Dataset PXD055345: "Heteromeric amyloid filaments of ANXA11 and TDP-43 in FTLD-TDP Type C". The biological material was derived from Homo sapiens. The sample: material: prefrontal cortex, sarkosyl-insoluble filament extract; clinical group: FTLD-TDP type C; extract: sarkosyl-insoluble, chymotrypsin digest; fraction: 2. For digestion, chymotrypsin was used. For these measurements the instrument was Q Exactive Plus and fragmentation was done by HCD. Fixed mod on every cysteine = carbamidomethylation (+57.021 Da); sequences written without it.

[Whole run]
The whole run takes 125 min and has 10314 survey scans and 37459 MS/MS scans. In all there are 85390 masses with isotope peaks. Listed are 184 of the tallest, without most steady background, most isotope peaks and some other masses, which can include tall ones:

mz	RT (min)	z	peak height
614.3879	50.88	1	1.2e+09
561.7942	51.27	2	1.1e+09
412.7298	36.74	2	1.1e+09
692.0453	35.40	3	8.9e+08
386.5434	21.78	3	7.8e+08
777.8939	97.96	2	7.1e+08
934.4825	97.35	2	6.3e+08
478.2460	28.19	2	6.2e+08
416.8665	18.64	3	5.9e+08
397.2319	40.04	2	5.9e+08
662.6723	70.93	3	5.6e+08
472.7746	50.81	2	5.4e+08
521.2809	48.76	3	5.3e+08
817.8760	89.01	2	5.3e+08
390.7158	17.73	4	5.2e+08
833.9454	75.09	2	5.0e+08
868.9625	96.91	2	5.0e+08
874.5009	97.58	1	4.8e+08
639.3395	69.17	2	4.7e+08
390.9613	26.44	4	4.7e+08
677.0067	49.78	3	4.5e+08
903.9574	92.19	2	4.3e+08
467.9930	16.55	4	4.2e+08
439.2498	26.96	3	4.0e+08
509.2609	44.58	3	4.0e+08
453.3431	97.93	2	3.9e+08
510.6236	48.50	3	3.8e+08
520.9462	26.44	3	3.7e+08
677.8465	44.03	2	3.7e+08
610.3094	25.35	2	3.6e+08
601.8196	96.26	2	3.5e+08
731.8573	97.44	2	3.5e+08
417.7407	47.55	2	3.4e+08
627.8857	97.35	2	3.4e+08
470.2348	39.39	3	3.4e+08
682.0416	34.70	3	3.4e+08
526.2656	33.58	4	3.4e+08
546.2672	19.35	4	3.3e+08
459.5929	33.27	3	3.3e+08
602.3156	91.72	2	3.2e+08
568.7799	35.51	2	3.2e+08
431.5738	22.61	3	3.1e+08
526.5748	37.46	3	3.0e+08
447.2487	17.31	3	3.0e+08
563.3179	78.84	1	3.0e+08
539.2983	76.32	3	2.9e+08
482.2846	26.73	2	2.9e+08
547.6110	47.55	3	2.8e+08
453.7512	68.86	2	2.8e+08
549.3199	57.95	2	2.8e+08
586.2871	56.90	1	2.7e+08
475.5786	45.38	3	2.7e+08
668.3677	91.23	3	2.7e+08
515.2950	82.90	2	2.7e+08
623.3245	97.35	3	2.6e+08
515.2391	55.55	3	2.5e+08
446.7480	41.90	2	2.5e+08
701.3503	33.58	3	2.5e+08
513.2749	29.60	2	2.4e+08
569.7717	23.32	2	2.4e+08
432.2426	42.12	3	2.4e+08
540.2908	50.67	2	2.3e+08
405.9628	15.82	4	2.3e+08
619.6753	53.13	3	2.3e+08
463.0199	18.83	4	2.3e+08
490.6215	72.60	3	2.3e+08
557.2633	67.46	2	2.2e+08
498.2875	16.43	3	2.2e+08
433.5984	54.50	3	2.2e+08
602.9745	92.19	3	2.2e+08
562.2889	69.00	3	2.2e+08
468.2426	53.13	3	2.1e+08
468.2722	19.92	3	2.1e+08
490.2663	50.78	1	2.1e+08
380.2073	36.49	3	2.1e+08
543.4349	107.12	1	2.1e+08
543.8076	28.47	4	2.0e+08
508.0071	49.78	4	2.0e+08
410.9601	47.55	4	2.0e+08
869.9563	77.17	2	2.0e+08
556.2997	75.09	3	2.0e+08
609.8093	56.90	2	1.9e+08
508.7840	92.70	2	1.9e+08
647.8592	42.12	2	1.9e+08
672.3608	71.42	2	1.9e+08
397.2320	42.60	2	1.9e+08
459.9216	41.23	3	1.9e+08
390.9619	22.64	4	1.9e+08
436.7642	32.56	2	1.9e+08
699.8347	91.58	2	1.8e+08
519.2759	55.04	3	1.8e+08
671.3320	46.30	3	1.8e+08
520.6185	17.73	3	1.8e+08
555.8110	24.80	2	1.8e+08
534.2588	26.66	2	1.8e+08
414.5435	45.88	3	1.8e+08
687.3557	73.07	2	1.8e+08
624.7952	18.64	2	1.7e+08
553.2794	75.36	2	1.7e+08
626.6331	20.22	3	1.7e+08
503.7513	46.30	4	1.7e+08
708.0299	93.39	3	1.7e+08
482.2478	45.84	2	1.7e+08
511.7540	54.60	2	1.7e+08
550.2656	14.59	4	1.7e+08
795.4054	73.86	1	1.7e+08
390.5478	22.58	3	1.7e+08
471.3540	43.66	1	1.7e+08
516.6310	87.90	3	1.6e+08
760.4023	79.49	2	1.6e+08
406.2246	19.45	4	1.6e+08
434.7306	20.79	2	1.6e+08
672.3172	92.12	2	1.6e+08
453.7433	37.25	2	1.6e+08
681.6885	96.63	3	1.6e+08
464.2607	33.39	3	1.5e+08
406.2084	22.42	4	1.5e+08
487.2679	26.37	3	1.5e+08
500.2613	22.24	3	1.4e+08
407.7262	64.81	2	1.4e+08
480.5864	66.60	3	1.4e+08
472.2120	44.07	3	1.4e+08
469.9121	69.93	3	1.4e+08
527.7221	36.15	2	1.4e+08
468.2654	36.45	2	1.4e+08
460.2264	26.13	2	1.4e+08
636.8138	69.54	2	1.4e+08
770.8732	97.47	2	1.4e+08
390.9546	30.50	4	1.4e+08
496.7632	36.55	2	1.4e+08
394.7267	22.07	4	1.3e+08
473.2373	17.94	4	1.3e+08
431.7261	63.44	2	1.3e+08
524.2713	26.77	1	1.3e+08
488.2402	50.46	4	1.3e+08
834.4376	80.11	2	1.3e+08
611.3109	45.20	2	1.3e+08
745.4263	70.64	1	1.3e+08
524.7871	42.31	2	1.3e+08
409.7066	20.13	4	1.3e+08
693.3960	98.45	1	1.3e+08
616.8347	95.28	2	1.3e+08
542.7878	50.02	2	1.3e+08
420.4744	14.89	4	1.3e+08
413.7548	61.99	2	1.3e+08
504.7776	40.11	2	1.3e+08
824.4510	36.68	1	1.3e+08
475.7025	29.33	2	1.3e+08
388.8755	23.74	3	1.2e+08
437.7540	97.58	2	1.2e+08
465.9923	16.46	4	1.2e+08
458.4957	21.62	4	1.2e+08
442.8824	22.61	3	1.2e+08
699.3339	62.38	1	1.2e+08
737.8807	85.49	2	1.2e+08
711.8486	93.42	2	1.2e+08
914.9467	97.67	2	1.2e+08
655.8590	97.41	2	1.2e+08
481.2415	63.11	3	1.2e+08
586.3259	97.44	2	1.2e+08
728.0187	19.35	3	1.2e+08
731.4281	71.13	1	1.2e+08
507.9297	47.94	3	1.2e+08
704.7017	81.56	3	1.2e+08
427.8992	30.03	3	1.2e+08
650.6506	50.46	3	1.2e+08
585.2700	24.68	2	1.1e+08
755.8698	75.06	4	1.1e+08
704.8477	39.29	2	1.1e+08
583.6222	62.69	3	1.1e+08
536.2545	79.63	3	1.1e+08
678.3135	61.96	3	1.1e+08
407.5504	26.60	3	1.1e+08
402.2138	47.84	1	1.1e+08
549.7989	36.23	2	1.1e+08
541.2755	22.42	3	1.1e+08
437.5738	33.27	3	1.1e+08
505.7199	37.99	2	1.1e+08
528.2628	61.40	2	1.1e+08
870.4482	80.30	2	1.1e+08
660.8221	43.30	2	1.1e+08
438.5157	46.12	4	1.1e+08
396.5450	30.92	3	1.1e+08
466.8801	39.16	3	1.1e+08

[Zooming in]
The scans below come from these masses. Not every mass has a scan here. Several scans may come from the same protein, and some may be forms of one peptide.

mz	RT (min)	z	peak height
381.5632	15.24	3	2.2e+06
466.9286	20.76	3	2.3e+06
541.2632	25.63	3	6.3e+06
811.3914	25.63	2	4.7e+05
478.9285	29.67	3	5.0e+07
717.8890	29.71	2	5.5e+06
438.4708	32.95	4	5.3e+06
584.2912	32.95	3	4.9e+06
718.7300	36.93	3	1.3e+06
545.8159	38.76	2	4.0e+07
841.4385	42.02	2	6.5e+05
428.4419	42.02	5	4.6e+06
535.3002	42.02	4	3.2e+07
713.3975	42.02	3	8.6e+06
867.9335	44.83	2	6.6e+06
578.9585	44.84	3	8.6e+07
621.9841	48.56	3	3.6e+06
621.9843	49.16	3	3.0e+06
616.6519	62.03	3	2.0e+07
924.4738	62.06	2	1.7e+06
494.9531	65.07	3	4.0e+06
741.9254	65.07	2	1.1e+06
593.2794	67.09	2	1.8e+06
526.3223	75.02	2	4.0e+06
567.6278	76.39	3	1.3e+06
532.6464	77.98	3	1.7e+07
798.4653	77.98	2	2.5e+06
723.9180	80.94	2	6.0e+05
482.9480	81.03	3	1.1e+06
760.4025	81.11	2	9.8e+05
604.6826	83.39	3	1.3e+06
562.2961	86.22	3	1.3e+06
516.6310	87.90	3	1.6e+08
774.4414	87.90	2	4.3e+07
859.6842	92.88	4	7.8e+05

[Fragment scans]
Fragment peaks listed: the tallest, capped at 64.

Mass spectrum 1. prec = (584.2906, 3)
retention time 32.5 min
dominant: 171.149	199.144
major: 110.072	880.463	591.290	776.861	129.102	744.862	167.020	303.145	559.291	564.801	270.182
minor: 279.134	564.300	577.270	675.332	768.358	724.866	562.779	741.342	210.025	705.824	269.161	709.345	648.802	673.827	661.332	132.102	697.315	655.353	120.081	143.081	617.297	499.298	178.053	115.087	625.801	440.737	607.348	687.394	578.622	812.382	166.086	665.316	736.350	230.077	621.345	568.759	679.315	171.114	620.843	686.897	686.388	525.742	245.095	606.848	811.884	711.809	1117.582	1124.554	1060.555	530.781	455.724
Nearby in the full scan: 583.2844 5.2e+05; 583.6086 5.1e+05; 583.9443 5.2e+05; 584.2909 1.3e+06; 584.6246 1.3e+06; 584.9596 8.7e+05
Matched peaks: y1 +L (132.10); y2 +H (269.16); y5 +TRE (655.35); y7 +PQ (880.46); y7^2+ (440.74); y9 +PM(ox) (1124.55); y9^2+ (562.78); y10^2+ +G (591.29); y11^2+ +D (648.80); y12^2+ +N (705.82); y13^2+ +A (741.34); y14^2+ +A (776.86); b2 +VV (199.14); b3 +A (270.18); y9-CH4SO (1060.56); y9-CH4SO^2+ (530.78); y10-CH4SO (1117.58); y10-CH4SO^2+ (559.29); y12-CH4SO^2+ (673.83); y12-NH3^2+ (697.32); y13-CH4SO^2+ (709.35); y14-CH4SO^2+ (744.86); a2 (171.15); AA-CO internal (115.09); AA internal (143.08); VA internal (171.11); ND internal (230.08); PM(ox) internal (245.10); H immonium (110.07)
Ranking:
1. VVAANDGPM(ox)PQTREHL (prob. 99%)
Source protein: Elongation factor Tu, mitochondrial (TUFM, P49411)

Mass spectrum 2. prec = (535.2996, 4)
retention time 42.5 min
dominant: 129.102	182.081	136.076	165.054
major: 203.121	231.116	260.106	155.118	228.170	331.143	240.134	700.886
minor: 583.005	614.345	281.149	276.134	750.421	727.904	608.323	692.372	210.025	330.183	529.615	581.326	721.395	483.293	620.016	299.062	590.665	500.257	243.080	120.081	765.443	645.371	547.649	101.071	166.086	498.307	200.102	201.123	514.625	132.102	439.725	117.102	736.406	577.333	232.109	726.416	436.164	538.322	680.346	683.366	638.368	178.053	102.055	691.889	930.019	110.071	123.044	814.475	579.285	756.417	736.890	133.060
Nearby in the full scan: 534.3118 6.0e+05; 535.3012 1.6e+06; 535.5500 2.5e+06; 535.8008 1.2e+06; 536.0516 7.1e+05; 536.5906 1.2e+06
Matched peaks: y1 +Y (182.08); y2 +V (281.15); b2 +VM (231.12); b3 +V (330.18); b16^3+ (577.33); b17^3+ +Q (620.02); a2 (203.12); PGSIK internal (483.29); Q immonium (101.07); E immonium (102.06); H immonium (110.07); Y immonium (136.08)
Ranking:
1. VMVKPGSIKPHQKVEAQVY (prob. 90%)
Source protein: Elongation factor Tu, mitochondrial (TUFM, P49411)

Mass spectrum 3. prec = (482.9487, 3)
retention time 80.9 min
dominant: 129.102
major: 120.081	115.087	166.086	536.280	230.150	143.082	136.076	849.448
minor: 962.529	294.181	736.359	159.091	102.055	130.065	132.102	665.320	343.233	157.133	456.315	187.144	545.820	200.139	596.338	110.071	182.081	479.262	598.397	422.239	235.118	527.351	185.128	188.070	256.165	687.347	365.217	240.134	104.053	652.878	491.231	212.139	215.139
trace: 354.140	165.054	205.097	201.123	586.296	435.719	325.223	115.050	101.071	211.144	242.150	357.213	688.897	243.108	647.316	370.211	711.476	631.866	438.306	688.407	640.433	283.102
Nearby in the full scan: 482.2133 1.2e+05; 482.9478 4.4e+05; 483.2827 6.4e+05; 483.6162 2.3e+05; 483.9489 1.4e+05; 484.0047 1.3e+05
Matched peaks: y1 +F (166.09); y2 +K (294.18); y3 +A (365.22); y4 +G (422.24); y5 +G (479.26); y5^2+ (240.13); y6 +G (536.28); y7 +E (665.32); y8 +A (736.36); y9 +L (849.45); y10 +I (962.53); y11^2+ +K (545.82); y12^2+ +T (596.34); y13^2+ +I (652.88); y14^2+ +A (688.41); b2 +AA (143.08); b3 +I (256.17); b4 +T (357.21); b6 +KI (598.40); b7 +L (711.48); y7-H2O (647.32); a2 (115.09); GG internal (115.05); AI-CO internal (157.13); AI internal (185.13); IT-CO internal (187.14); AK internal (200.14); TK-H2O internal (212.14); IT internal (215.14); TK internal (230.15); GGGA internal (243.11); ITK-H2O internal (325.22); ITK internal (343.23); ITKI internal (456.32); E immonium (102.06); F immonium (120.08)
Ranking:
1. AAITKILAEGGGAKF (prob. 99%)
Source protein: Elongation factor Tu, mitochondrial (TUFM, P49411)

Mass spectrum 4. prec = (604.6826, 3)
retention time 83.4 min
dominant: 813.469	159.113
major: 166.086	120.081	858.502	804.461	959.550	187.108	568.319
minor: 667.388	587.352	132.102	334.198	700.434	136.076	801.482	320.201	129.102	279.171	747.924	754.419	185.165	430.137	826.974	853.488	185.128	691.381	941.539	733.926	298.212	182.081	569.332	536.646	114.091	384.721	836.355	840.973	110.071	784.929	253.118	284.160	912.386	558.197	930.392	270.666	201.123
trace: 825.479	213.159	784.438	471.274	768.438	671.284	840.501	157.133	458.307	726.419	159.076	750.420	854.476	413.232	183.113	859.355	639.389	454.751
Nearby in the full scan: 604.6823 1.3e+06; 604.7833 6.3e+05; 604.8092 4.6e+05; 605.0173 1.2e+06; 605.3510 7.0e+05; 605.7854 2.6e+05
Matched peaks: y1 +L (132.10); y4 +RGI (458.31); y5 +E (587.35); y6 +L (700.43); y7 +T (801.48); y8 +G (858.50); y9 +T (959.55); y16^2+ (813.47); b2 +SV (187.11); b3 +P (284.16); b8 (754.42); b9 +V (853.49); b17^2+ (840.97); y1-H2O (114.09); y9-H2O (941.54); y9-H2O^2+ (471.27); y16-H2O^2+ (804.46); a2 (159.11); GT internal (159.08); TV-H2O internal (183.11); TV internal (201.12); PGRGTV internal (568.32)
Ranking:
1. SVPGRGTVVTGTLERGIL (prob. 99%)
Source protein: Elongation factor Tu, mitochondrial (TUFM, P49411)

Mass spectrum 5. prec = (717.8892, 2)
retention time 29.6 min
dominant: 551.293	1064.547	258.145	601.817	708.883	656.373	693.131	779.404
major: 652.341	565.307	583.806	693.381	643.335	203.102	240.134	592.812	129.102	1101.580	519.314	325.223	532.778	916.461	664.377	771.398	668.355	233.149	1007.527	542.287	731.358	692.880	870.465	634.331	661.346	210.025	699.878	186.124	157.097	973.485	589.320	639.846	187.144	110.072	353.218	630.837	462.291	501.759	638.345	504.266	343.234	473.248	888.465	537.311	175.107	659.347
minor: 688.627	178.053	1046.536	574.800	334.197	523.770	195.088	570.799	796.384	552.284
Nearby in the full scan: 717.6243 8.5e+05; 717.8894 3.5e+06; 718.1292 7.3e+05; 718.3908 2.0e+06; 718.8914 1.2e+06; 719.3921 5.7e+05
Matched peaks: y2 +TL (233.15); y3 +T (334.20); y4 +K (462.29); y5 +G (519.31); y6 +H (656.37); y7 +D (771.40); y8 +V (870.47); y9 +H (1007.53); y9^2+ (504.27); y10 +G (1064.55); y10^2+ (532.78); y11^2+ +I (589.32); y12^2+ +T (639.85); y13^2+ +G (668.36); b2 +VG (157.10); b3 +T (258.15); b6 +IGH (565.31); b7 +V (664.38); b8 +D (779.40); b9 +H (916.46); b10 +G (973.49); b11 +K (1101.58); b11^2+ (551.29); b12^2+ +T (601.82); b13^2+ +T (652.34); y10-H2O (1046.54); y10-H2O^2+ (523.77); y12-H2O^2+ (630.84); y13-H2O^2+ (659.35); b3-H2O (240.13); b4-H2O (353.22); b11-H2O^2+ (542.29); b12-H2O^2+ (592.81); b13-H2O^2+ (643.34); a2 (129.10); a6 (537.31); a9 (888.47); precursor-H2O^2+ (708.88); TT-CO internal (175.11); GK internal (186.12); GH internal (195.09); TT internal (203.10); H immonium (110.07)
Ranking:
1. VGTIGHVDHGKTTL (prob. 99%)
Source protein: Elongation factor Tu, mitochondrial (TUFM, P49411)

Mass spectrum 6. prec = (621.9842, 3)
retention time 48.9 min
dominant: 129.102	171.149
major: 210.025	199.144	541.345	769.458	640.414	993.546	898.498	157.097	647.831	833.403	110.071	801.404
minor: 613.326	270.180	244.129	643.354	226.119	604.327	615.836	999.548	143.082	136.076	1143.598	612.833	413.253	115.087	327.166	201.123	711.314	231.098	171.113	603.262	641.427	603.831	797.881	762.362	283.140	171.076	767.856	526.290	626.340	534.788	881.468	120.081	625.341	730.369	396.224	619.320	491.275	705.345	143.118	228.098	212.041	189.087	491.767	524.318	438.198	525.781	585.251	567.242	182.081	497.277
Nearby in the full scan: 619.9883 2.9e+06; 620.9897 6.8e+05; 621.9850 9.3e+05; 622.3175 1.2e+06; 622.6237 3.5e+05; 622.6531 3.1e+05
Against scan 1, the neutral mass is about 113.08 Da heavier. Shared peaks include that scan's b2 and b3. Moved by the same mass, divided by the ion's charge: that scan's y7 to 993.55 (y8 here), y7^2+ to 497.28 (y8^2+ here), y9^2+ to 619.32 (y10^2+ here), y10^2+ to 647.83 (y11^2+ here), y11^2+ to 705.35 (y12^2+ here).
Matched peaks: y8 (993.55); y8^2+ (497.28); y10^2+ +PM(ox) (619.32); y11^2+ +G (647.83); y12^2+ +D (705.35); y13^2+ +N (762.36); y14^2+ +A (797.88); y15^2+ +A (833.40); b2 +VV (199.14); b3 +A (270.18); y11-CH4SO^2+ (615.84); y13-CH4SO^2+ (730.37); y15-CH4SO^2+ (801.40); a2 (171.15); PQT internal (327.17); H immonium (110.07)
Ranking:
1. VVAANDGPM(ox)PQTREHLL (prob. 90%)
Source protein: Elongation factor Tu, mitochondrial (TUFM, P49411)

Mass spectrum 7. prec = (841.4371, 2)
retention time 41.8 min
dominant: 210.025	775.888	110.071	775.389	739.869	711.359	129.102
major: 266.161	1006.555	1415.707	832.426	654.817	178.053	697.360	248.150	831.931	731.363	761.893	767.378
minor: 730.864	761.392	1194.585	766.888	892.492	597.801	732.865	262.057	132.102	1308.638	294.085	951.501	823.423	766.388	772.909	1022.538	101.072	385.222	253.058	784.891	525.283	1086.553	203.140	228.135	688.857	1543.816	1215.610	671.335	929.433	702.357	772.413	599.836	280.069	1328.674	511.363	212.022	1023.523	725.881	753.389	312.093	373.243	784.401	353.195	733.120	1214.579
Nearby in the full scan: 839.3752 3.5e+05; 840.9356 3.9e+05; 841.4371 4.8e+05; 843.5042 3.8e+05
Matched peaks: y1 +L (132.10); y2 +A (203.14); y4 +LG (373.24); y11 (1086.55); y12 +E (1215.61); y13 +L (1328.67); y14 +S (1415.71); y15 +K (1543.82); y15^2+ (772.41); b2 +HK (266.16); b3 +S (353.20); b8 (951.50); b9 +A (1022.54); b11 +GD (1194.59); b11^2+ (597.80); b12 +N (1308.64); b12^2+ (654.82); b13^2+ +L (711.36); b14^2+ +G (739.87); b15^2+ +A (775.39); b2-H2O (248.15); b13-H2O^2+ (702.36); b14-H2O^2+ (730.86); b14-NH3^2+ (731.36); b15-H2O^2+ (766.39); b15-NH3^2+ (766.89); precursor-H2O^2+ (831.93); precursor-NH3^2+ (832.43); NL internal (228.14); H immonium (110.07); y15^2+ isotope (772.91); b15^2+ isotope (775.89)
Ranking:
1. HKSLERAEAGDNLGAL selected as M+1 (prob. 99%)
Source protein: Elongation factor Tu, mitochondrial (TUFM, P49411)

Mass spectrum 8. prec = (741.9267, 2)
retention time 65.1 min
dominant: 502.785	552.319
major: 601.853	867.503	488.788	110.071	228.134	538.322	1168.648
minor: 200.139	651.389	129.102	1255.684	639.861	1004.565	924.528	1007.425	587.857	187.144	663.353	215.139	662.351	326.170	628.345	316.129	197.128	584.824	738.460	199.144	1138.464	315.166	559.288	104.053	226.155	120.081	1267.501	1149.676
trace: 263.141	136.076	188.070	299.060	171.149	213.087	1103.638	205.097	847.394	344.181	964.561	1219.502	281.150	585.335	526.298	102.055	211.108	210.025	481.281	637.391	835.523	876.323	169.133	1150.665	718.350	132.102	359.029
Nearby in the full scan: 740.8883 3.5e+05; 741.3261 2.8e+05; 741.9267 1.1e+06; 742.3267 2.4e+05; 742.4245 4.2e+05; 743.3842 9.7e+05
Matched peaks: y2 +VY (281.15); b7 (738.46); b8 +E (867.50); b9 +H (1004.57); b9^2+ (502.79); b10 +V (1103.64); b10^2+ (552.32); b11^2+ +V (601.85); b12^2+ +V (651.39); y2-H2O (263.14); VV-CO internal (171.15); VV internal (199.14); E immonium (102.06); H immonium (110.07); Y immonium (136.08)
Ranking:
1. LARQIGVEHVVVY (prob. 99%)
Source protein: Elongation factor Tu, mitochondrial (TUFM, P49411)

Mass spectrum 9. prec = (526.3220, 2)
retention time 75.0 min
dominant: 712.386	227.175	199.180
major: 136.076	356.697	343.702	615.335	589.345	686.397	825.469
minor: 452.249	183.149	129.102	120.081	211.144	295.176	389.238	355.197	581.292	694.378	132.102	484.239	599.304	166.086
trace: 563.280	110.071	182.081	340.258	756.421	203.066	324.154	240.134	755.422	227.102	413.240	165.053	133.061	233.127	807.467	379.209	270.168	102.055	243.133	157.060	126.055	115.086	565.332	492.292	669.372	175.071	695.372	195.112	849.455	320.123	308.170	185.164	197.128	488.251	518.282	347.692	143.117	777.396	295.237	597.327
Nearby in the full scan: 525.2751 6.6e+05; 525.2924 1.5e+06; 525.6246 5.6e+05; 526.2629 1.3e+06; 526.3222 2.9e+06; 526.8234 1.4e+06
Matched peaks: y1 +L (132.10); y3 +KE (389.24); y4 +E (518.28); y5 +P (615.34); y5^2+ (308.17); y6 +P (712.39); y6^2+ (356.70); y7 +L (825.47); y7^2+ (413.24); b2 +II (227.18); b3 +L (340.26); y2-H2O (243.13); y5-H2O (597.33); y6-H2O (694.38); y6-H2O^2+ (347.69); a2 (199.18); LP-CO internal (183.15); PP internal (195.11); LP internal (211.14); PE internal (227.10); PPE internal (324.15); PEK internal (355.20); PPEK internal (452.25); PEKE internal (484.24); PPEKE internal (581.29); E immonium (102.06)
Ranking:
1. IILPPEKEL (prob. 99%)
Source protein: Elongation factor Tu, mitochondrial (TUFM, P49411)

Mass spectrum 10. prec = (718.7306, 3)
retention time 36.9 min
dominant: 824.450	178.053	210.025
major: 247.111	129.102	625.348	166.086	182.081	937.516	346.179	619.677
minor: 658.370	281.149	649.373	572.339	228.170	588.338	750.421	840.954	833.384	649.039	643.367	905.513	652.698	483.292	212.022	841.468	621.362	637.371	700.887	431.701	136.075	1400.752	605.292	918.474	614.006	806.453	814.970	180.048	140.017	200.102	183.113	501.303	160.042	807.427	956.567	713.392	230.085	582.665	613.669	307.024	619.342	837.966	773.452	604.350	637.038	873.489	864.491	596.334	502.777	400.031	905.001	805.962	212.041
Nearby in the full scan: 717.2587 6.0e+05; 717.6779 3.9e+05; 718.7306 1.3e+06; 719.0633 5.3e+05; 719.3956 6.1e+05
Relative to scan 2, this peptide measures about 16.00 Da heavier. Recurring here: scan 2's y1 and y2. Moved by the same mass: that scan's b2 to 247.11, b3 to 346.18.
Matched peaks: y1 +Y (182.08); y2 +V (281.15); y15^2+ (840.95); y16^2+ +K (905.00); b2 +VM(ox) (247.11); b3 +V (346.18); b9 (956.57); b14^2+ (773.45); b15^2+ +E (837.97); b16^2+ +A (873.49); b17^2+ +Q (937.52); b2-CH4SO (183.11); b16-H2O^2+ (864.49); Y immonium (136.08)
Ranking:
1. VM(ox)VKPGSIKPHQKVEAQVY (prob. 99%)
Source protein: Elongation factor Tu, mitochondrial (TUFM, P49411)

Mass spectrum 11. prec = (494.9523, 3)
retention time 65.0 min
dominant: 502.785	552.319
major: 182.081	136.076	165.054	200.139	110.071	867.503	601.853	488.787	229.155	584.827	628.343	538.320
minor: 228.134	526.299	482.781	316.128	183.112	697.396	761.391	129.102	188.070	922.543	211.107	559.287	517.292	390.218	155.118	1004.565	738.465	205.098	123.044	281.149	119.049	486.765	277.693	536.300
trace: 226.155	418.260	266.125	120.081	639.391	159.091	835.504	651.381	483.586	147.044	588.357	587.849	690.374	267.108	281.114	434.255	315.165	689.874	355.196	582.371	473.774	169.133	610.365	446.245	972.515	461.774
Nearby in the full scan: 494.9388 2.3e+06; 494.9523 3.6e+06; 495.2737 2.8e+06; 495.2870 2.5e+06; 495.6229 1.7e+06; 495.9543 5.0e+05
Same neutral mass as scan 8, at another charge and at about the same time. Recurring here: scan 8's b7, b8, b9, b9^2+, b10^2+, b11^2+, b12^2+ and y2.
Matched peaks: y1 +Y (182.08); y2 +V (281.15); b5 (582.37); b6 +G (639.39); b7 +V (738.47); b8 +E (867.50); b8^2+ (434.26); b9 +H (1004.57); b9^2+ (502.79); b10^2+ +V (552.32); b11^2+ +V (601.85); b12^2+ +V (651.38); EH internal (267.11); H immonium (110.07); Y immonium (136.08)
Ranking:
1. LARQIGVEHVVVY (prob. 99%)
Source protein: Elongation factor Tu, mitochondrial (TUFM, P49411)

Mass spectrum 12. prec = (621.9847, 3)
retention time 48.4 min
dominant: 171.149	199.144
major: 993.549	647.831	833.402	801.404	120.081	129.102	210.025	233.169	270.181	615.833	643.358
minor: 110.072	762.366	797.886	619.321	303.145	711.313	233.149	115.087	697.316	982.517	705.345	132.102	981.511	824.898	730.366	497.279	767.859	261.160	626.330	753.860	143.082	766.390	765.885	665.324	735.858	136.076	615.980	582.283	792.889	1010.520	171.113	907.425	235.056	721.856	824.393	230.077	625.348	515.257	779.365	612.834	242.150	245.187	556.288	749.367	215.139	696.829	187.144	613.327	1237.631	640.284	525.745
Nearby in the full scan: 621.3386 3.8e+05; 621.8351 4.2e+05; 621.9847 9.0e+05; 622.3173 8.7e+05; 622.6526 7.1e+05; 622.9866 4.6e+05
The same precursor as scan 6. Shared peaks include that scan's y8, y8^2+, y10^2+, y11^2+, y12^2+, y13^2+, y14^2+ and y15^2+.
Matched peaks: y1 +L (132.10); y2 +L (245.19); y8 (993.55); y8^2+ (497.28); y10 +PM(ox) (1237.63); y10^2+ (619.32); y11^2+ +G (647.83); y12^2+ +D (705.35); y13^2+ +N (762.37); y14^2+ +A (797.89); y15^2+ +A (833.40); b2 +VV (199.14); b3 +A (270.18); y11-CH4SO^2+ (615.83); y12-NH3^2+ (696.83); y13-CH4SO^2+ (730.37); y13-NH3^2+ (753.86); y14-CH4SO^2+ (765.89); y15-CH4SO^2+ (801.40); y15-H2O^2+ (824.39); y15-NH3^2+ (824.90); a2 (171.15); precursor-H2O^3+ (615.98); AA-CO internal (115.09); AA internal (143.08); VA internal (171.11); ND internal (230.08); VAA internal (242.15); QTRE internal (515.26); PQTREH internal (749.37); H immonium (110.07); y14-CH4SO^2+ isotope (766.39)
Ranking:
1. VVAANDGPM(ox)PQTREHLL (prob. 99%)
Source protein: Elongation factor Tu, mitochondrial (TUFM, P49411)

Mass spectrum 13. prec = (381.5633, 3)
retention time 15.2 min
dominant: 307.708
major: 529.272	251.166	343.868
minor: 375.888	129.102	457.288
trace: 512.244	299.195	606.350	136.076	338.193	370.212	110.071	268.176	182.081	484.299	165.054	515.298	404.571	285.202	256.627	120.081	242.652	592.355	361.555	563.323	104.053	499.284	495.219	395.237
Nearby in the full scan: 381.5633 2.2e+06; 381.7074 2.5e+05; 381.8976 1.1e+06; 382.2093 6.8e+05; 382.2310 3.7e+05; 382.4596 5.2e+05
Matched peaks: y4^2+ (251.17); y5^2+ +L (307.71); b2 +KR (285.20); b4 +ED (529.27); y4-NH3 (484.30); y4-NH3^2+ (242.65); y5-NH3^2+ (299.20); y8-NH3^2+ (499.28); b2-NH3 (268.18); b4-NH3 (512.24); b4-NH3^2+ (256.63); precursor-NH3^3+ (375.89)
Ranking:
1. KREDLRRGL (prob. 90%)
Source protein: Elongation factor Tu, mitochondrial (TUFM, P49411)

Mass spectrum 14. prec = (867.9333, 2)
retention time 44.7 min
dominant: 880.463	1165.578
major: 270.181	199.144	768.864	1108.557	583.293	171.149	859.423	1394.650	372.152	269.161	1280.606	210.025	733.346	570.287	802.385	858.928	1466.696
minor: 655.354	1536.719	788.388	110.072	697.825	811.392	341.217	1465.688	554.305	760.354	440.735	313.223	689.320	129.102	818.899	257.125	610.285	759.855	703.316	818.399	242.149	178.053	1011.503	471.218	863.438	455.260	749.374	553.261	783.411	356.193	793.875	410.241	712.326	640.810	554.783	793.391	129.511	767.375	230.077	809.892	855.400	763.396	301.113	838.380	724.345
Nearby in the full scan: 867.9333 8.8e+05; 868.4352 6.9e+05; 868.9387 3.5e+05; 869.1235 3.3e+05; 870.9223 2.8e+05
Relative to scan 1, the neutral mass is about 16.00 Da lighter. The peaks in common include that scan's b2, b3, y2, y5 and y7. Moved by the same mass, divided by the ion's charge: scan 1's y9 to 1108.56, y9^2+ to 554.78, y10^2+ to 583.29, y11^2+ to 640.81, y12^2+ to 697.83.
Matched peaks: y2 +HL (269.16); y4 +RE (554.31); y5 +T (655.35); y6 +Q (783.41); y7 +P (880.46); y8 +M (1011.50); y9 +P (1108.56); y9^2+ (554.78); y10 +G (1165.58); y10^2+ (583.29); y11 +D (1280.61); y11^2+ (640.81); y12 +N (1394.65); y12^2+ (697.83); y13 +A (1465.69); y13^2+ (733.35); y14 +A (1536.72); y14^2+ (768.86); y15^2+ +V (818.40); b2 +VV (199.14); b3 +A (270.18); b4 +A (341.22); b5 +N (455.26); b6 +D (570.29); b9 +GPM (855.40); b14 (1466.70); b15^2+ +H (802.39); y7-NH3 (863.44); y12-NH3^2+ (689.32); y13-H2O^2+ (724.35); y14-H2O^2+ (759.86); y14-NH3^2+ (760.35); y15-NH3^2+ (809.89); b6-NH3 (553.26); b7-NH3 (610.29); b9-NH3 (838.38); b15-NH3^2+ (793.88); a2 (171.15); a4 (313.22); precursor-H2O^2+ (858.93); precursor-NH3^2+ (859.42); ND internal (230.08); VAA internal (242.15); AAN internal (257.13); AND internal (301.11); VAAN internal (356.19); AAND internal (372.15); PQTREH internal (749.37); H immonium (110.07); y15^2+ isotope (818.90)
Ranking:
1. VVAANDGPMPQTREHL (prob. 99%)
Source protein: Elongation factor Tu, mitochondrial (TUFM, P49411)

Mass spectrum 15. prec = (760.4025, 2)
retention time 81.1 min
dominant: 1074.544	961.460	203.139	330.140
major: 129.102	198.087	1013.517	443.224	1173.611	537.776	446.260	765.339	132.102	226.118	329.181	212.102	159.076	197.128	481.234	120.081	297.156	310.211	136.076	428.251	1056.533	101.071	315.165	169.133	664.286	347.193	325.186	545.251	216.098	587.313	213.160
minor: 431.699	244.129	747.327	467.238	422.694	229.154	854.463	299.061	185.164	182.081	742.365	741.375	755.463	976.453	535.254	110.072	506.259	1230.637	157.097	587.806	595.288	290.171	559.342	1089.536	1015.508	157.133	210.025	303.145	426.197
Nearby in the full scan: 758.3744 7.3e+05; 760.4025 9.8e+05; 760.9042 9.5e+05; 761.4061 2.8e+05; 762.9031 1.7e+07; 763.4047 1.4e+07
Matched peaks: y1 +L (132.10); y2 +A (203.14); y3 +S (290.17); y4 +G (347.19); y5 +V (446.26); y6 +I (559.34); y8 +PV (755.46); b5 (535.25); b6 +E (664.29); b7 +T (765.34); b8^2+ +P (431.70); b9 +V (961.46); b9^2+ (481.23); b10 +I (1074.54); b10^2+ (537.78); b11 +V (1173.61); b11^2+ (587.31); b12 +G (1230.64); y4-H2O (329.18); y5-H2O (428.25); b7-H2O (747.33); b8-H2O^2+ (422.69); b10-H2O (1056.53); VG-CO internal (129.10); VG internal (157.10); SA internal (159.08); PV-CO internal (169.13); VI-CO internal (185.16); PV internal (197.13); GSA-H2O internal (198.09); VI internal (213.16); GSA internal (216.10); VGS-H2O internal (226.12); VGS internal (244.13); KGE-H2O internal (297.16); PVI internal (310.21); KGE internal (315.17); Y immonium (136.08)
Ranking:
1. GYKGEETPVIVGSAL (prob. 99%)
Source protein: Elongation factor Tu, mitochondrial (TUFM, P49411)

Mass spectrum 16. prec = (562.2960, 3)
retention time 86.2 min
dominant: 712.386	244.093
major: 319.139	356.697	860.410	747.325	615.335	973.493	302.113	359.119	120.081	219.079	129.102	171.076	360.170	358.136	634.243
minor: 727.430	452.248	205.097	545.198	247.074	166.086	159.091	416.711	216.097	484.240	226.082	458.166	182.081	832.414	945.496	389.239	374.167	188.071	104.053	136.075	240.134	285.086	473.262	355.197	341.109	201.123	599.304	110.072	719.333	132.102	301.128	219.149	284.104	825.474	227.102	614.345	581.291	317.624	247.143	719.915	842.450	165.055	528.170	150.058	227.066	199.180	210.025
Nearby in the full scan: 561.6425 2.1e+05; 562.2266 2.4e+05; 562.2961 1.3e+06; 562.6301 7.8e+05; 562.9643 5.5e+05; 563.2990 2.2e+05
Relative to scan 9, this peptide measures about 633.24 Da heavier. Recurring here: that scan's y1, y3, y5, y6, y6^2+ and y7. Shifted by that mass: scan 9's b2 to 860.41 (b7 here), b3 to 973.49 (b8 here).
Matched peaks: y1 +L (132.10); y3 +KE (389.24); y5 +PE (615.34); y6 +P (712.39); y6^2+ (356.70); y7 +L (825.47); b2 +DM (247.07); b5 +ACR (634.24); b5^2+ (317.62); b6 +I (747.33); b6^2+ (374.17); b7 +I (860.41); b8 +L (973.49); a2 (219.08); a6 (719.33); a7 (832.41); a8 (945.50); PEK internal (355.20); PPEK internal (452.25); PEKE internal (484.24); PPEKE internal (581.29); M immonium (104.05)
Ranking:
1. DMACRIILPPEKEL (prob. 99%)
Source protein: Elongation factor Tu, mitochondrial (TUFM, P49411)

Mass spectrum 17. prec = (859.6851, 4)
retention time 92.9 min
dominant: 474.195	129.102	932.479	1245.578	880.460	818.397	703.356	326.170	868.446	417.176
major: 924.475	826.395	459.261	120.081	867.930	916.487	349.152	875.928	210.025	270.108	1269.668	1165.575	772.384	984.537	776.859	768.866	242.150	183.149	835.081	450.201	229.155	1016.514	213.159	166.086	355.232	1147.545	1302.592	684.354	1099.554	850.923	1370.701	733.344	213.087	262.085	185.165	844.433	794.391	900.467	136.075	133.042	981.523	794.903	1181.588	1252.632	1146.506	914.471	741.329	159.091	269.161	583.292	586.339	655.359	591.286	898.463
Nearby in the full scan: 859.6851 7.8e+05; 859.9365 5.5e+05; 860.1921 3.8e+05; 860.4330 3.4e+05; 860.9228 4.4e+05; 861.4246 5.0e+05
Matched peaks: y2 +HL (269.16); y5 +TRE (655.36); y7 +PQ (880.46); y10 +GPM (1165.58); y10^2+ (583.29); y13^2+ +AND (733.34); y14^2+ +A (768.87); y15^2+ +V (818.40); y16^2+ +V (867.93); y17^2+ +L (924.48); y23^3+ (835.08); b9 (932.48); b15^2+ (794.39); b16^2+ +L (850.92); b17^2+ +V (900.47); b8-NH3 (844.43); b9-H2O (914.47); VAA internal (242.15); DGP internal (270.11); PLD internal (326.17); C(cam) immonium (133.04)
Ranking:
1. VKNM(ox)ITGTAPLDGCILVVAANDGPMPQTREHL selected as M+1 (prob. 85%)
Source protein: Elongation factor Tu, mitochondrial (TUFM, P49411)

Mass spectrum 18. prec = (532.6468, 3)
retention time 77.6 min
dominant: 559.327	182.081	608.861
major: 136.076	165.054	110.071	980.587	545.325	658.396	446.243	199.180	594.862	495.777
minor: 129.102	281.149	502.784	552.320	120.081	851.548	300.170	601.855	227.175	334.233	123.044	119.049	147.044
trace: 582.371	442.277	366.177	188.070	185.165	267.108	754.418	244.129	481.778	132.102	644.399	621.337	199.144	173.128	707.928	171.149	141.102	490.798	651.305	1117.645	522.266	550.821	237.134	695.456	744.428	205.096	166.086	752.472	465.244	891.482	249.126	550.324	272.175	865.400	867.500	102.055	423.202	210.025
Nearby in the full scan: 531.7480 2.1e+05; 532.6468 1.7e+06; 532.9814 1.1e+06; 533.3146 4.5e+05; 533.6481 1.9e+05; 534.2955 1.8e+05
Compared with scan 8, this peptide measures about 113.08 Da heavier. Shared peaks include scan 8's y2. Shifted by that mass, divided by the ion's charge: that scan's b7 to 851.55 (b8 here), b8 to 980.59 (b9 here), b9 to 1117.65 (b10 here), b9^2+ to 559.33 (b10^2+ here), b10^2+ to 608.86 (b11^2+ here).
Matched peaks: y1 +Y (182.08); y2 +V (281.15); b2 +LL (227.18); b5 +ARQ (582.37); b6 +I (695.46); b7 +G (752.47); b8 +V (851.55); b9 +E (980.59); b9^2+ (490.80); b10 +H (1117.65); b10^2+ (559.33); b11^2+ +V (608.86); b12^2+ +V (658.40); b13^2+ +V (707.93); b10-H2O^2+ (550.32); a2 (199.18); VV-CO internal (171.15); VV internal (199.14); HV internal (237.13); EH internal (267.11); VEH internal (366.18); VEHV internal (465.24); E immonium (102.06); H immonium (110.07); Y immonium (136.08); b10-H2O^2+ isotope (550.82)
Ranking:
1. LLARQIGVEHVVVY (prob. 99%)
Source protein: Elongation factor Tu, mitochondrial (TUFM, P49411)

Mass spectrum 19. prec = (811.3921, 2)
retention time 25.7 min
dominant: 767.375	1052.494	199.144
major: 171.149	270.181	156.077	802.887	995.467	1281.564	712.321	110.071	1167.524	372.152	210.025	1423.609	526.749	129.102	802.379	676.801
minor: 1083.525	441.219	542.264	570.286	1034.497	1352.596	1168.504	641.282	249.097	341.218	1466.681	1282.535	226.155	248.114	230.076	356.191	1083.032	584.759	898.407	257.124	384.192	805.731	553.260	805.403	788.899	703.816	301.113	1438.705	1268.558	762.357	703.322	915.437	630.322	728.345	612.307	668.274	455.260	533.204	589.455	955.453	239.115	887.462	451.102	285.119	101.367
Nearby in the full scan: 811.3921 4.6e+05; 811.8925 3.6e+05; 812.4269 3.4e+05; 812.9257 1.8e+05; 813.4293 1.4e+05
Compared with scan 14, this peptide measures about 113.08 Da lighter. Shared peaks include that scan's b2, b3, b4, b5 and b6. Shifted by that mass: that scan's y2 to 156.08 (y1 here), y4 to 441.22 (y3 here), y5 to 542.26 (y4 here), y7 to 767.38 (y6 here), y8 to 898.41 (y7 here).
Matched peaks: y1 +H (156.08); y2 +E (285.12); y3 +R (441.22); y4 +T (542.26); y6 +PQ (767.38); y7 +M (898.41); y8 +P (995.47); y9 +G (1052.49); y9^2+ (526.75); y10 +D (1167.52); y11 +N (1281.56); y11^2+ (641.28); y12 +A (1352.60); y12^2+ (676.80); y13^2+ +A (712.32); b2 +VV (199.14); b3 +A (270.18); b4 +A (341.22); b5 +N (455.26); b6 +D (570.29); y13-H2O^2+ (703.32); y13-NH3^2+ (703.82); b6-NH3 (553.26); a2 (171.15); precursor-H2O^2+ (802.38); ND internal (230.08); AAN internal (257.12); AND internal (301.11); VAAN internal (356.19); AAND internal (372.15); PQTRE internal (612.31); H immonium (110.07)
Ranking:
1. VVAANDGPMPQTREH (prob. 99%)
Source protein: Elongation factor Tu, mitochondrial (TUFM, P49411)

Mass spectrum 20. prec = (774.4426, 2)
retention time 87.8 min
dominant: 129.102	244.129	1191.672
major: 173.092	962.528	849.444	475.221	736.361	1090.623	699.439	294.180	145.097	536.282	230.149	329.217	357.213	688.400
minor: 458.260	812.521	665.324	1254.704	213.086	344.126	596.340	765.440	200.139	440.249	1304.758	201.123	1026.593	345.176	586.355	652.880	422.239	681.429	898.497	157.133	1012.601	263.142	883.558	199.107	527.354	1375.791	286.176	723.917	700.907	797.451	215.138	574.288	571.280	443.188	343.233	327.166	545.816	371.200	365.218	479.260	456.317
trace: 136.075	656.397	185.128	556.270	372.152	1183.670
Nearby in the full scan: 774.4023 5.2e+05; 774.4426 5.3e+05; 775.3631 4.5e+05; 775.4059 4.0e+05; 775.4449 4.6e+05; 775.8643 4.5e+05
Against scan 3, the neutral mass is about 101.05 Da heavier. The peaks in common include that scan's y7, y8, y9, y10, y11^2+, y12^2+, y13^2+ and y14^2+. Shifted by that mass: scan 3's b2 to 244.13 (b3 here), b3 to 357.21 (b4 here), b4 to 458.26 (b5 here), b6 to 699.44 (b7 here), b7 to 812.52 (b8 here).
Matched peaks: y2 +KF (294.18); y3 +A (365.22); y4 +G (422.24); y5 +G (479.26); y6 +G (536.28); y7 +E (665.32); y8 +A (736.36); y9 +L (849.44); y10 +I (962.53); y11 +K (1090.62); y11^2+ (545.82); y12 +T (1191.67); y12^2+ (596.34); y13 +I (1304.76); y13^2+ (652.88); y14 +A (1375.79); y14^2+ (688.40); y15^2+ +A (723.92); b2 +TA (173.09); b3 +A (244.13); b4 +I (357.21); b5 +T (458.26); b6 +K (586.36); b7 +I (699.44); b8 +L (812.52); b9 +A (883.56); b10 +E (1012.60); b13 +GGG (1183.67); b14 +A (1254.70); b5-H2O (440.25); b7-H2O (681.43); a2 (145.10); a4 (329.22); precursor-H2O^2+ (765.44); AI-CO internal (157.13); AI internal (185.13); AK internal (200.14); IT internal (215.14); TK internal (230.15); AIT internal (286.18); ITK internal (343.23); ITKI internal (456.32)
Ranking:
1. TAAITKILAEGGGAKF (prob. 99%)
Source protein: Elongation factor Tu, mitochondrial (TUFM, P49411)

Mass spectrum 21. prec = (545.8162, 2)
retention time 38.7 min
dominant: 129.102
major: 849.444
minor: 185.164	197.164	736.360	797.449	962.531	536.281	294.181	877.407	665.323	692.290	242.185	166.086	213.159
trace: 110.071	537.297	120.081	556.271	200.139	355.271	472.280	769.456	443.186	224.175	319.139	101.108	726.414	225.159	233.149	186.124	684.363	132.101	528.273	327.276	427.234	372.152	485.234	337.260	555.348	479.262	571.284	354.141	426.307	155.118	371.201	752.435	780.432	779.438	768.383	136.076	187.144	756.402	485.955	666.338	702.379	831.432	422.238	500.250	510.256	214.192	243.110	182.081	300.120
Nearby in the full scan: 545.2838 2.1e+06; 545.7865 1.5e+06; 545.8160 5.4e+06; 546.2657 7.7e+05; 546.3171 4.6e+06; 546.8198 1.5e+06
Relative to scan 3, the neutral mass is about 356.21 Da lighter. Recurring here: scan 3's y2, y4, y5, y6, y7, y8, y9 and y10. Shifted by that mass: scan 3's b6 to 242.19 (b2 here), b7 to 355.27 (b3 here).
Matched peaks: y1 +F (166.09); y2 +K (294.18); y4 +GA (422.24); y5 +G (479.26); y6 +G (536.28); y7 +E (665.32); y8 +A (736.36); y9 +L (849.44); y10 +I (962.53); b2 +KI (242.19); b3 +L (355.27); b4 +A (426.31); b5 +E (555.35); b8 +GGG (726.41); b9 +A (797.45); y9-H2O (831.43); b2-H2O (224.18); b2-NH3 (225.16); b3-H2O (337.26); b9-H2O (779.44); a1 (101.11); a2 (214.19); a3 (327.28); a9 (769.46); precursor-NH3^2+ (537.30); GGGA internal (243.11); F immonium (120.08)
Ranking:
1. KILAEGGGAKF (prob. 99%)
Source protein: Elongation factor Tu, mitochondrial (TUFM, P49411)

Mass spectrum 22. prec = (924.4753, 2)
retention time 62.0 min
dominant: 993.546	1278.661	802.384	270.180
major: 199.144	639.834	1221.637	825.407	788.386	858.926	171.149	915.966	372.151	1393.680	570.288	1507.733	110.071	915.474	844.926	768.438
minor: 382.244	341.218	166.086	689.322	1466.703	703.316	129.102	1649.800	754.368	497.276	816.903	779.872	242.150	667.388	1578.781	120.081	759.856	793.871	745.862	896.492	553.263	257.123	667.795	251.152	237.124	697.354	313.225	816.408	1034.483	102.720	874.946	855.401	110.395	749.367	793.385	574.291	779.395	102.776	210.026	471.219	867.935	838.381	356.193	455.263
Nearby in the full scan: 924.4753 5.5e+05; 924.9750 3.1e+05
Relative to scan 6, the neutral mass is about 15.99 Da lighter. Shared peaks include that scan's b2, b3, y8 and y8^2+. Shifted by that mass, divided by the ion's charge: scan 6's y11^2+ to 639.83, y12^2+ to 697.35, y13^2+ to 754.37, y15^2+ to 825.41.
Matched peaks: y3 +HLL (382.24); y5 +RE (667.39); y6 +T (768.44); y7 +Q (896.49); y8 +P (993.55); y8^2+ (497.28); y10 +PM (1221.64); y11 +G (1278.66); y11^2+ (639.83); y12 +D (1393.68); y12^2+ (697.35); y13 +N (1507.73); y13^2+ (754.37); y15 +AA (1649.80); y15^2+ (825.41); y16^2+ +V (874.95); b2 +VV (199.14); b3 +A (270.18); b4 +A (341.22); b5 +N (455.26); b6 +D (570.29); b9 +GPM (855.40); b14 (1466.70); b15^2+ +H (802.38); b16^2+ +L (858.93); y13-NH3^2+ (745.86); y15-H2O^2+ (816.41); b6-NH3 (553.26); b9-NH3 (838.38); b15-H2O^2+ (793.39); b15-NH3^2+ (793.87); a2 (171.15); a4 (313.23); precursor-H2O^2+ (915.47); precursor-NH3^2+ (915.97); VAA internal (242.15); HL internal (251.15); AAN internal (257.12); VAAN internal (356.19); AAND internal (372.15); PQTREH internal (749.37); H immonium (110.07); y15-H2O^2+ isotope (816.90)
Ranking:
1. VVAANDGPMPQTREHLL (prob. 99%)
Source protein: Elongation factor Tu, mitochondrial (TUFM, P49411)

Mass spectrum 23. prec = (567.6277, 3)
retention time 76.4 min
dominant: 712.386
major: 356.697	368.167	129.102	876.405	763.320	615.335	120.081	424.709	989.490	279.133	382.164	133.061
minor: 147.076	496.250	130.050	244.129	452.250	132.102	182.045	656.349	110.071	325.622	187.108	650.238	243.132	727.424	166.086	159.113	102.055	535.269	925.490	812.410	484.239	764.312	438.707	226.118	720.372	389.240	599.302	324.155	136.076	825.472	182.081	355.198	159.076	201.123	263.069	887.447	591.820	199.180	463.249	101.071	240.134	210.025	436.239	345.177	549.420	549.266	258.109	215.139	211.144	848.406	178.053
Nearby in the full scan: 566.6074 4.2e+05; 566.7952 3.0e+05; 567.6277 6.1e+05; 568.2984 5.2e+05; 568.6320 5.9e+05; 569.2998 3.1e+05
Relative to scan 16, the neutral mass is about 16.00 Da heavier. Recurring here: scan 16's y1, y3, y5, y6, y6^2+ and y7. Shifted by that mass, divided by the ion's charge: scan 16's b2 to 263.07, b5 to 650.24, b5^2+ to 325.62, b6 to 763.32, b6^2+ to 382.16.
Matched peaks: y1 +L (132.10); y3 +KE (389.24); y5 +PE (615.34); y6 +P (712.39); y6^2+ (356.70); y7 +L (825.47); b2 +DM(ox) (263.07); b5 +ACR (650.24); b5^2+ (325.62); b6 +I (763.32); b6^2+ (382.16); b7 +I (876.41); b7^2+ (438.71); b8 +L (989.49); y2-H2O (243.13); b7-CH4SO (812.41); b8-CH4SO (925.49); a7 (848.41); LP internal (211.14); PPE internal (324.16); PEK internal (355.20); PPEK internal (452.25); PEKE internal (484.24); E immonium (102.06)
Ranking:
1. DM(ox)ACRIILPPEKEL (prob. 99%)
Source protein: Elongation factor Tu, mitochondrial (TUFM, P49411)

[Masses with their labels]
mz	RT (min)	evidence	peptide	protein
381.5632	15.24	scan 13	KREDLRRGL	TUFM
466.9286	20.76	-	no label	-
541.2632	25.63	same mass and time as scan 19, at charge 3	VVAANDGPMPQTREH	TUFM
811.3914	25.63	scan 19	VVAANDGPMPQTREH	TUFM
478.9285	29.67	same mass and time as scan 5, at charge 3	VGTIGHVDHGKTTL	TUFM
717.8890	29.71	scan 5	VGTIGHVDHGKTTL	TUFM
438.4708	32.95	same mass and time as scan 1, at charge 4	VVAANDGPM(ox)PQTREHL	TUFM
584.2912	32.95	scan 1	VVAANDGPM(ox)PQTREHL	TUFM
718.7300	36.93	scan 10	VM(ox)VKPGSIKPHQKVEAQVY	TUFM
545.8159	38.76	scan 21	KILAEGGGAKF	TUFM
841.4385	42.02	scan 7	HKSLERAEAGDNLGAL selected as M+1	TUFM
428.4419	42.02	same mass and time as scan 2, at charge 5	VMVKPGSIKPHQKVEAQVY	TUFM
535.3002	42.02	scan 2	VMVKPGSIKPHQKVEAQVY	TUFM
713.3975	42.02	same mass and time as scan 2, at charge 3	VMVKPGSIKPHQKVEAQVY	TUFM
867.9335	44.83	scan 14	VVAANDGPMPQTREHL	TUFM
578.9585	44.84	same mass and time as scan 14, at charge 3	VVAANDGPMPQTREHL	TUFM
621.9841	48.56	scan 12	VVAANDGPM(ox)PQTREHLL	TUFM
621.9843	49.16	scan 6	VVAANDGPM(ox)PQTREHLL	TUFM
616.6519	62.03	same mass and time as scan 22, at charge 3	VVAANDGPMPQTREHLL	TUFM
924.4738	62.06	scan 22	VVAANDGPMPQTREHLL	TUFM
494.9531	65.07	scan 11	LARQIGVEHVVVY	TUFM
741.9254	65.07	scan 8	LARQIGVEHVVVY	TUFM
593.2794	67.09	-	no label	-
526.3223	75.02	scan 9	IILPPEKEL	TUFM
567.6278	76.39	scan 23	DM(ox)ACRIILPPEKEL	TUFM
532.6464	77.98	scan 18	LLARQIGVEHVVVY	TUFM
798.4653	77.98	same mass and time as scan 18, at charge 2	LLARQIGVEHVVVY	TUFM
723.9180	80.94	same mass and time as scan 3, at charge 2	AAITKILAEGGGAKF	TUFM
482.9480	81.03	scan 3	AAITKILAEGGGAKF	TUFM
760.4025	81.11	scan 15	GYKGEETPVIVGSAL	TUFM
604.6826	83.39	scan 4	SVPGRGTVVTGTLERGIL	TUFM
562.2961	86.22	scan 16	DMACRIILPPEKEL	TUFM
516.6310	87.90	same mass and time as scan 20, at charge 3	TAAITKILAEGGGAKF	TUFM
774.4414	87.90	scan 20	TAAITKILAEGGGAKF	TUFM
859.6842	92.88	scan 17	VKNM(ox)ITGTAPLDGCILVVAANDGPMPQTREHL selected as M+1	TUFM

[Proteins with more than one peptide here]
- Scans 1, 2, 3, 4, 5, 6, 7, 8, 9, 10, 11, 12, 13, 14, 15, 16, 17, 18, 19, 20, 21, 22 and 23: 17 peptides of Elongation factor Tu, mitochondrial (TUFM, P49411). These scans cover residues 63-92, 137-182, 210-224, 270-287, 313-328, 333-360 and 387-400 of its 455 residues.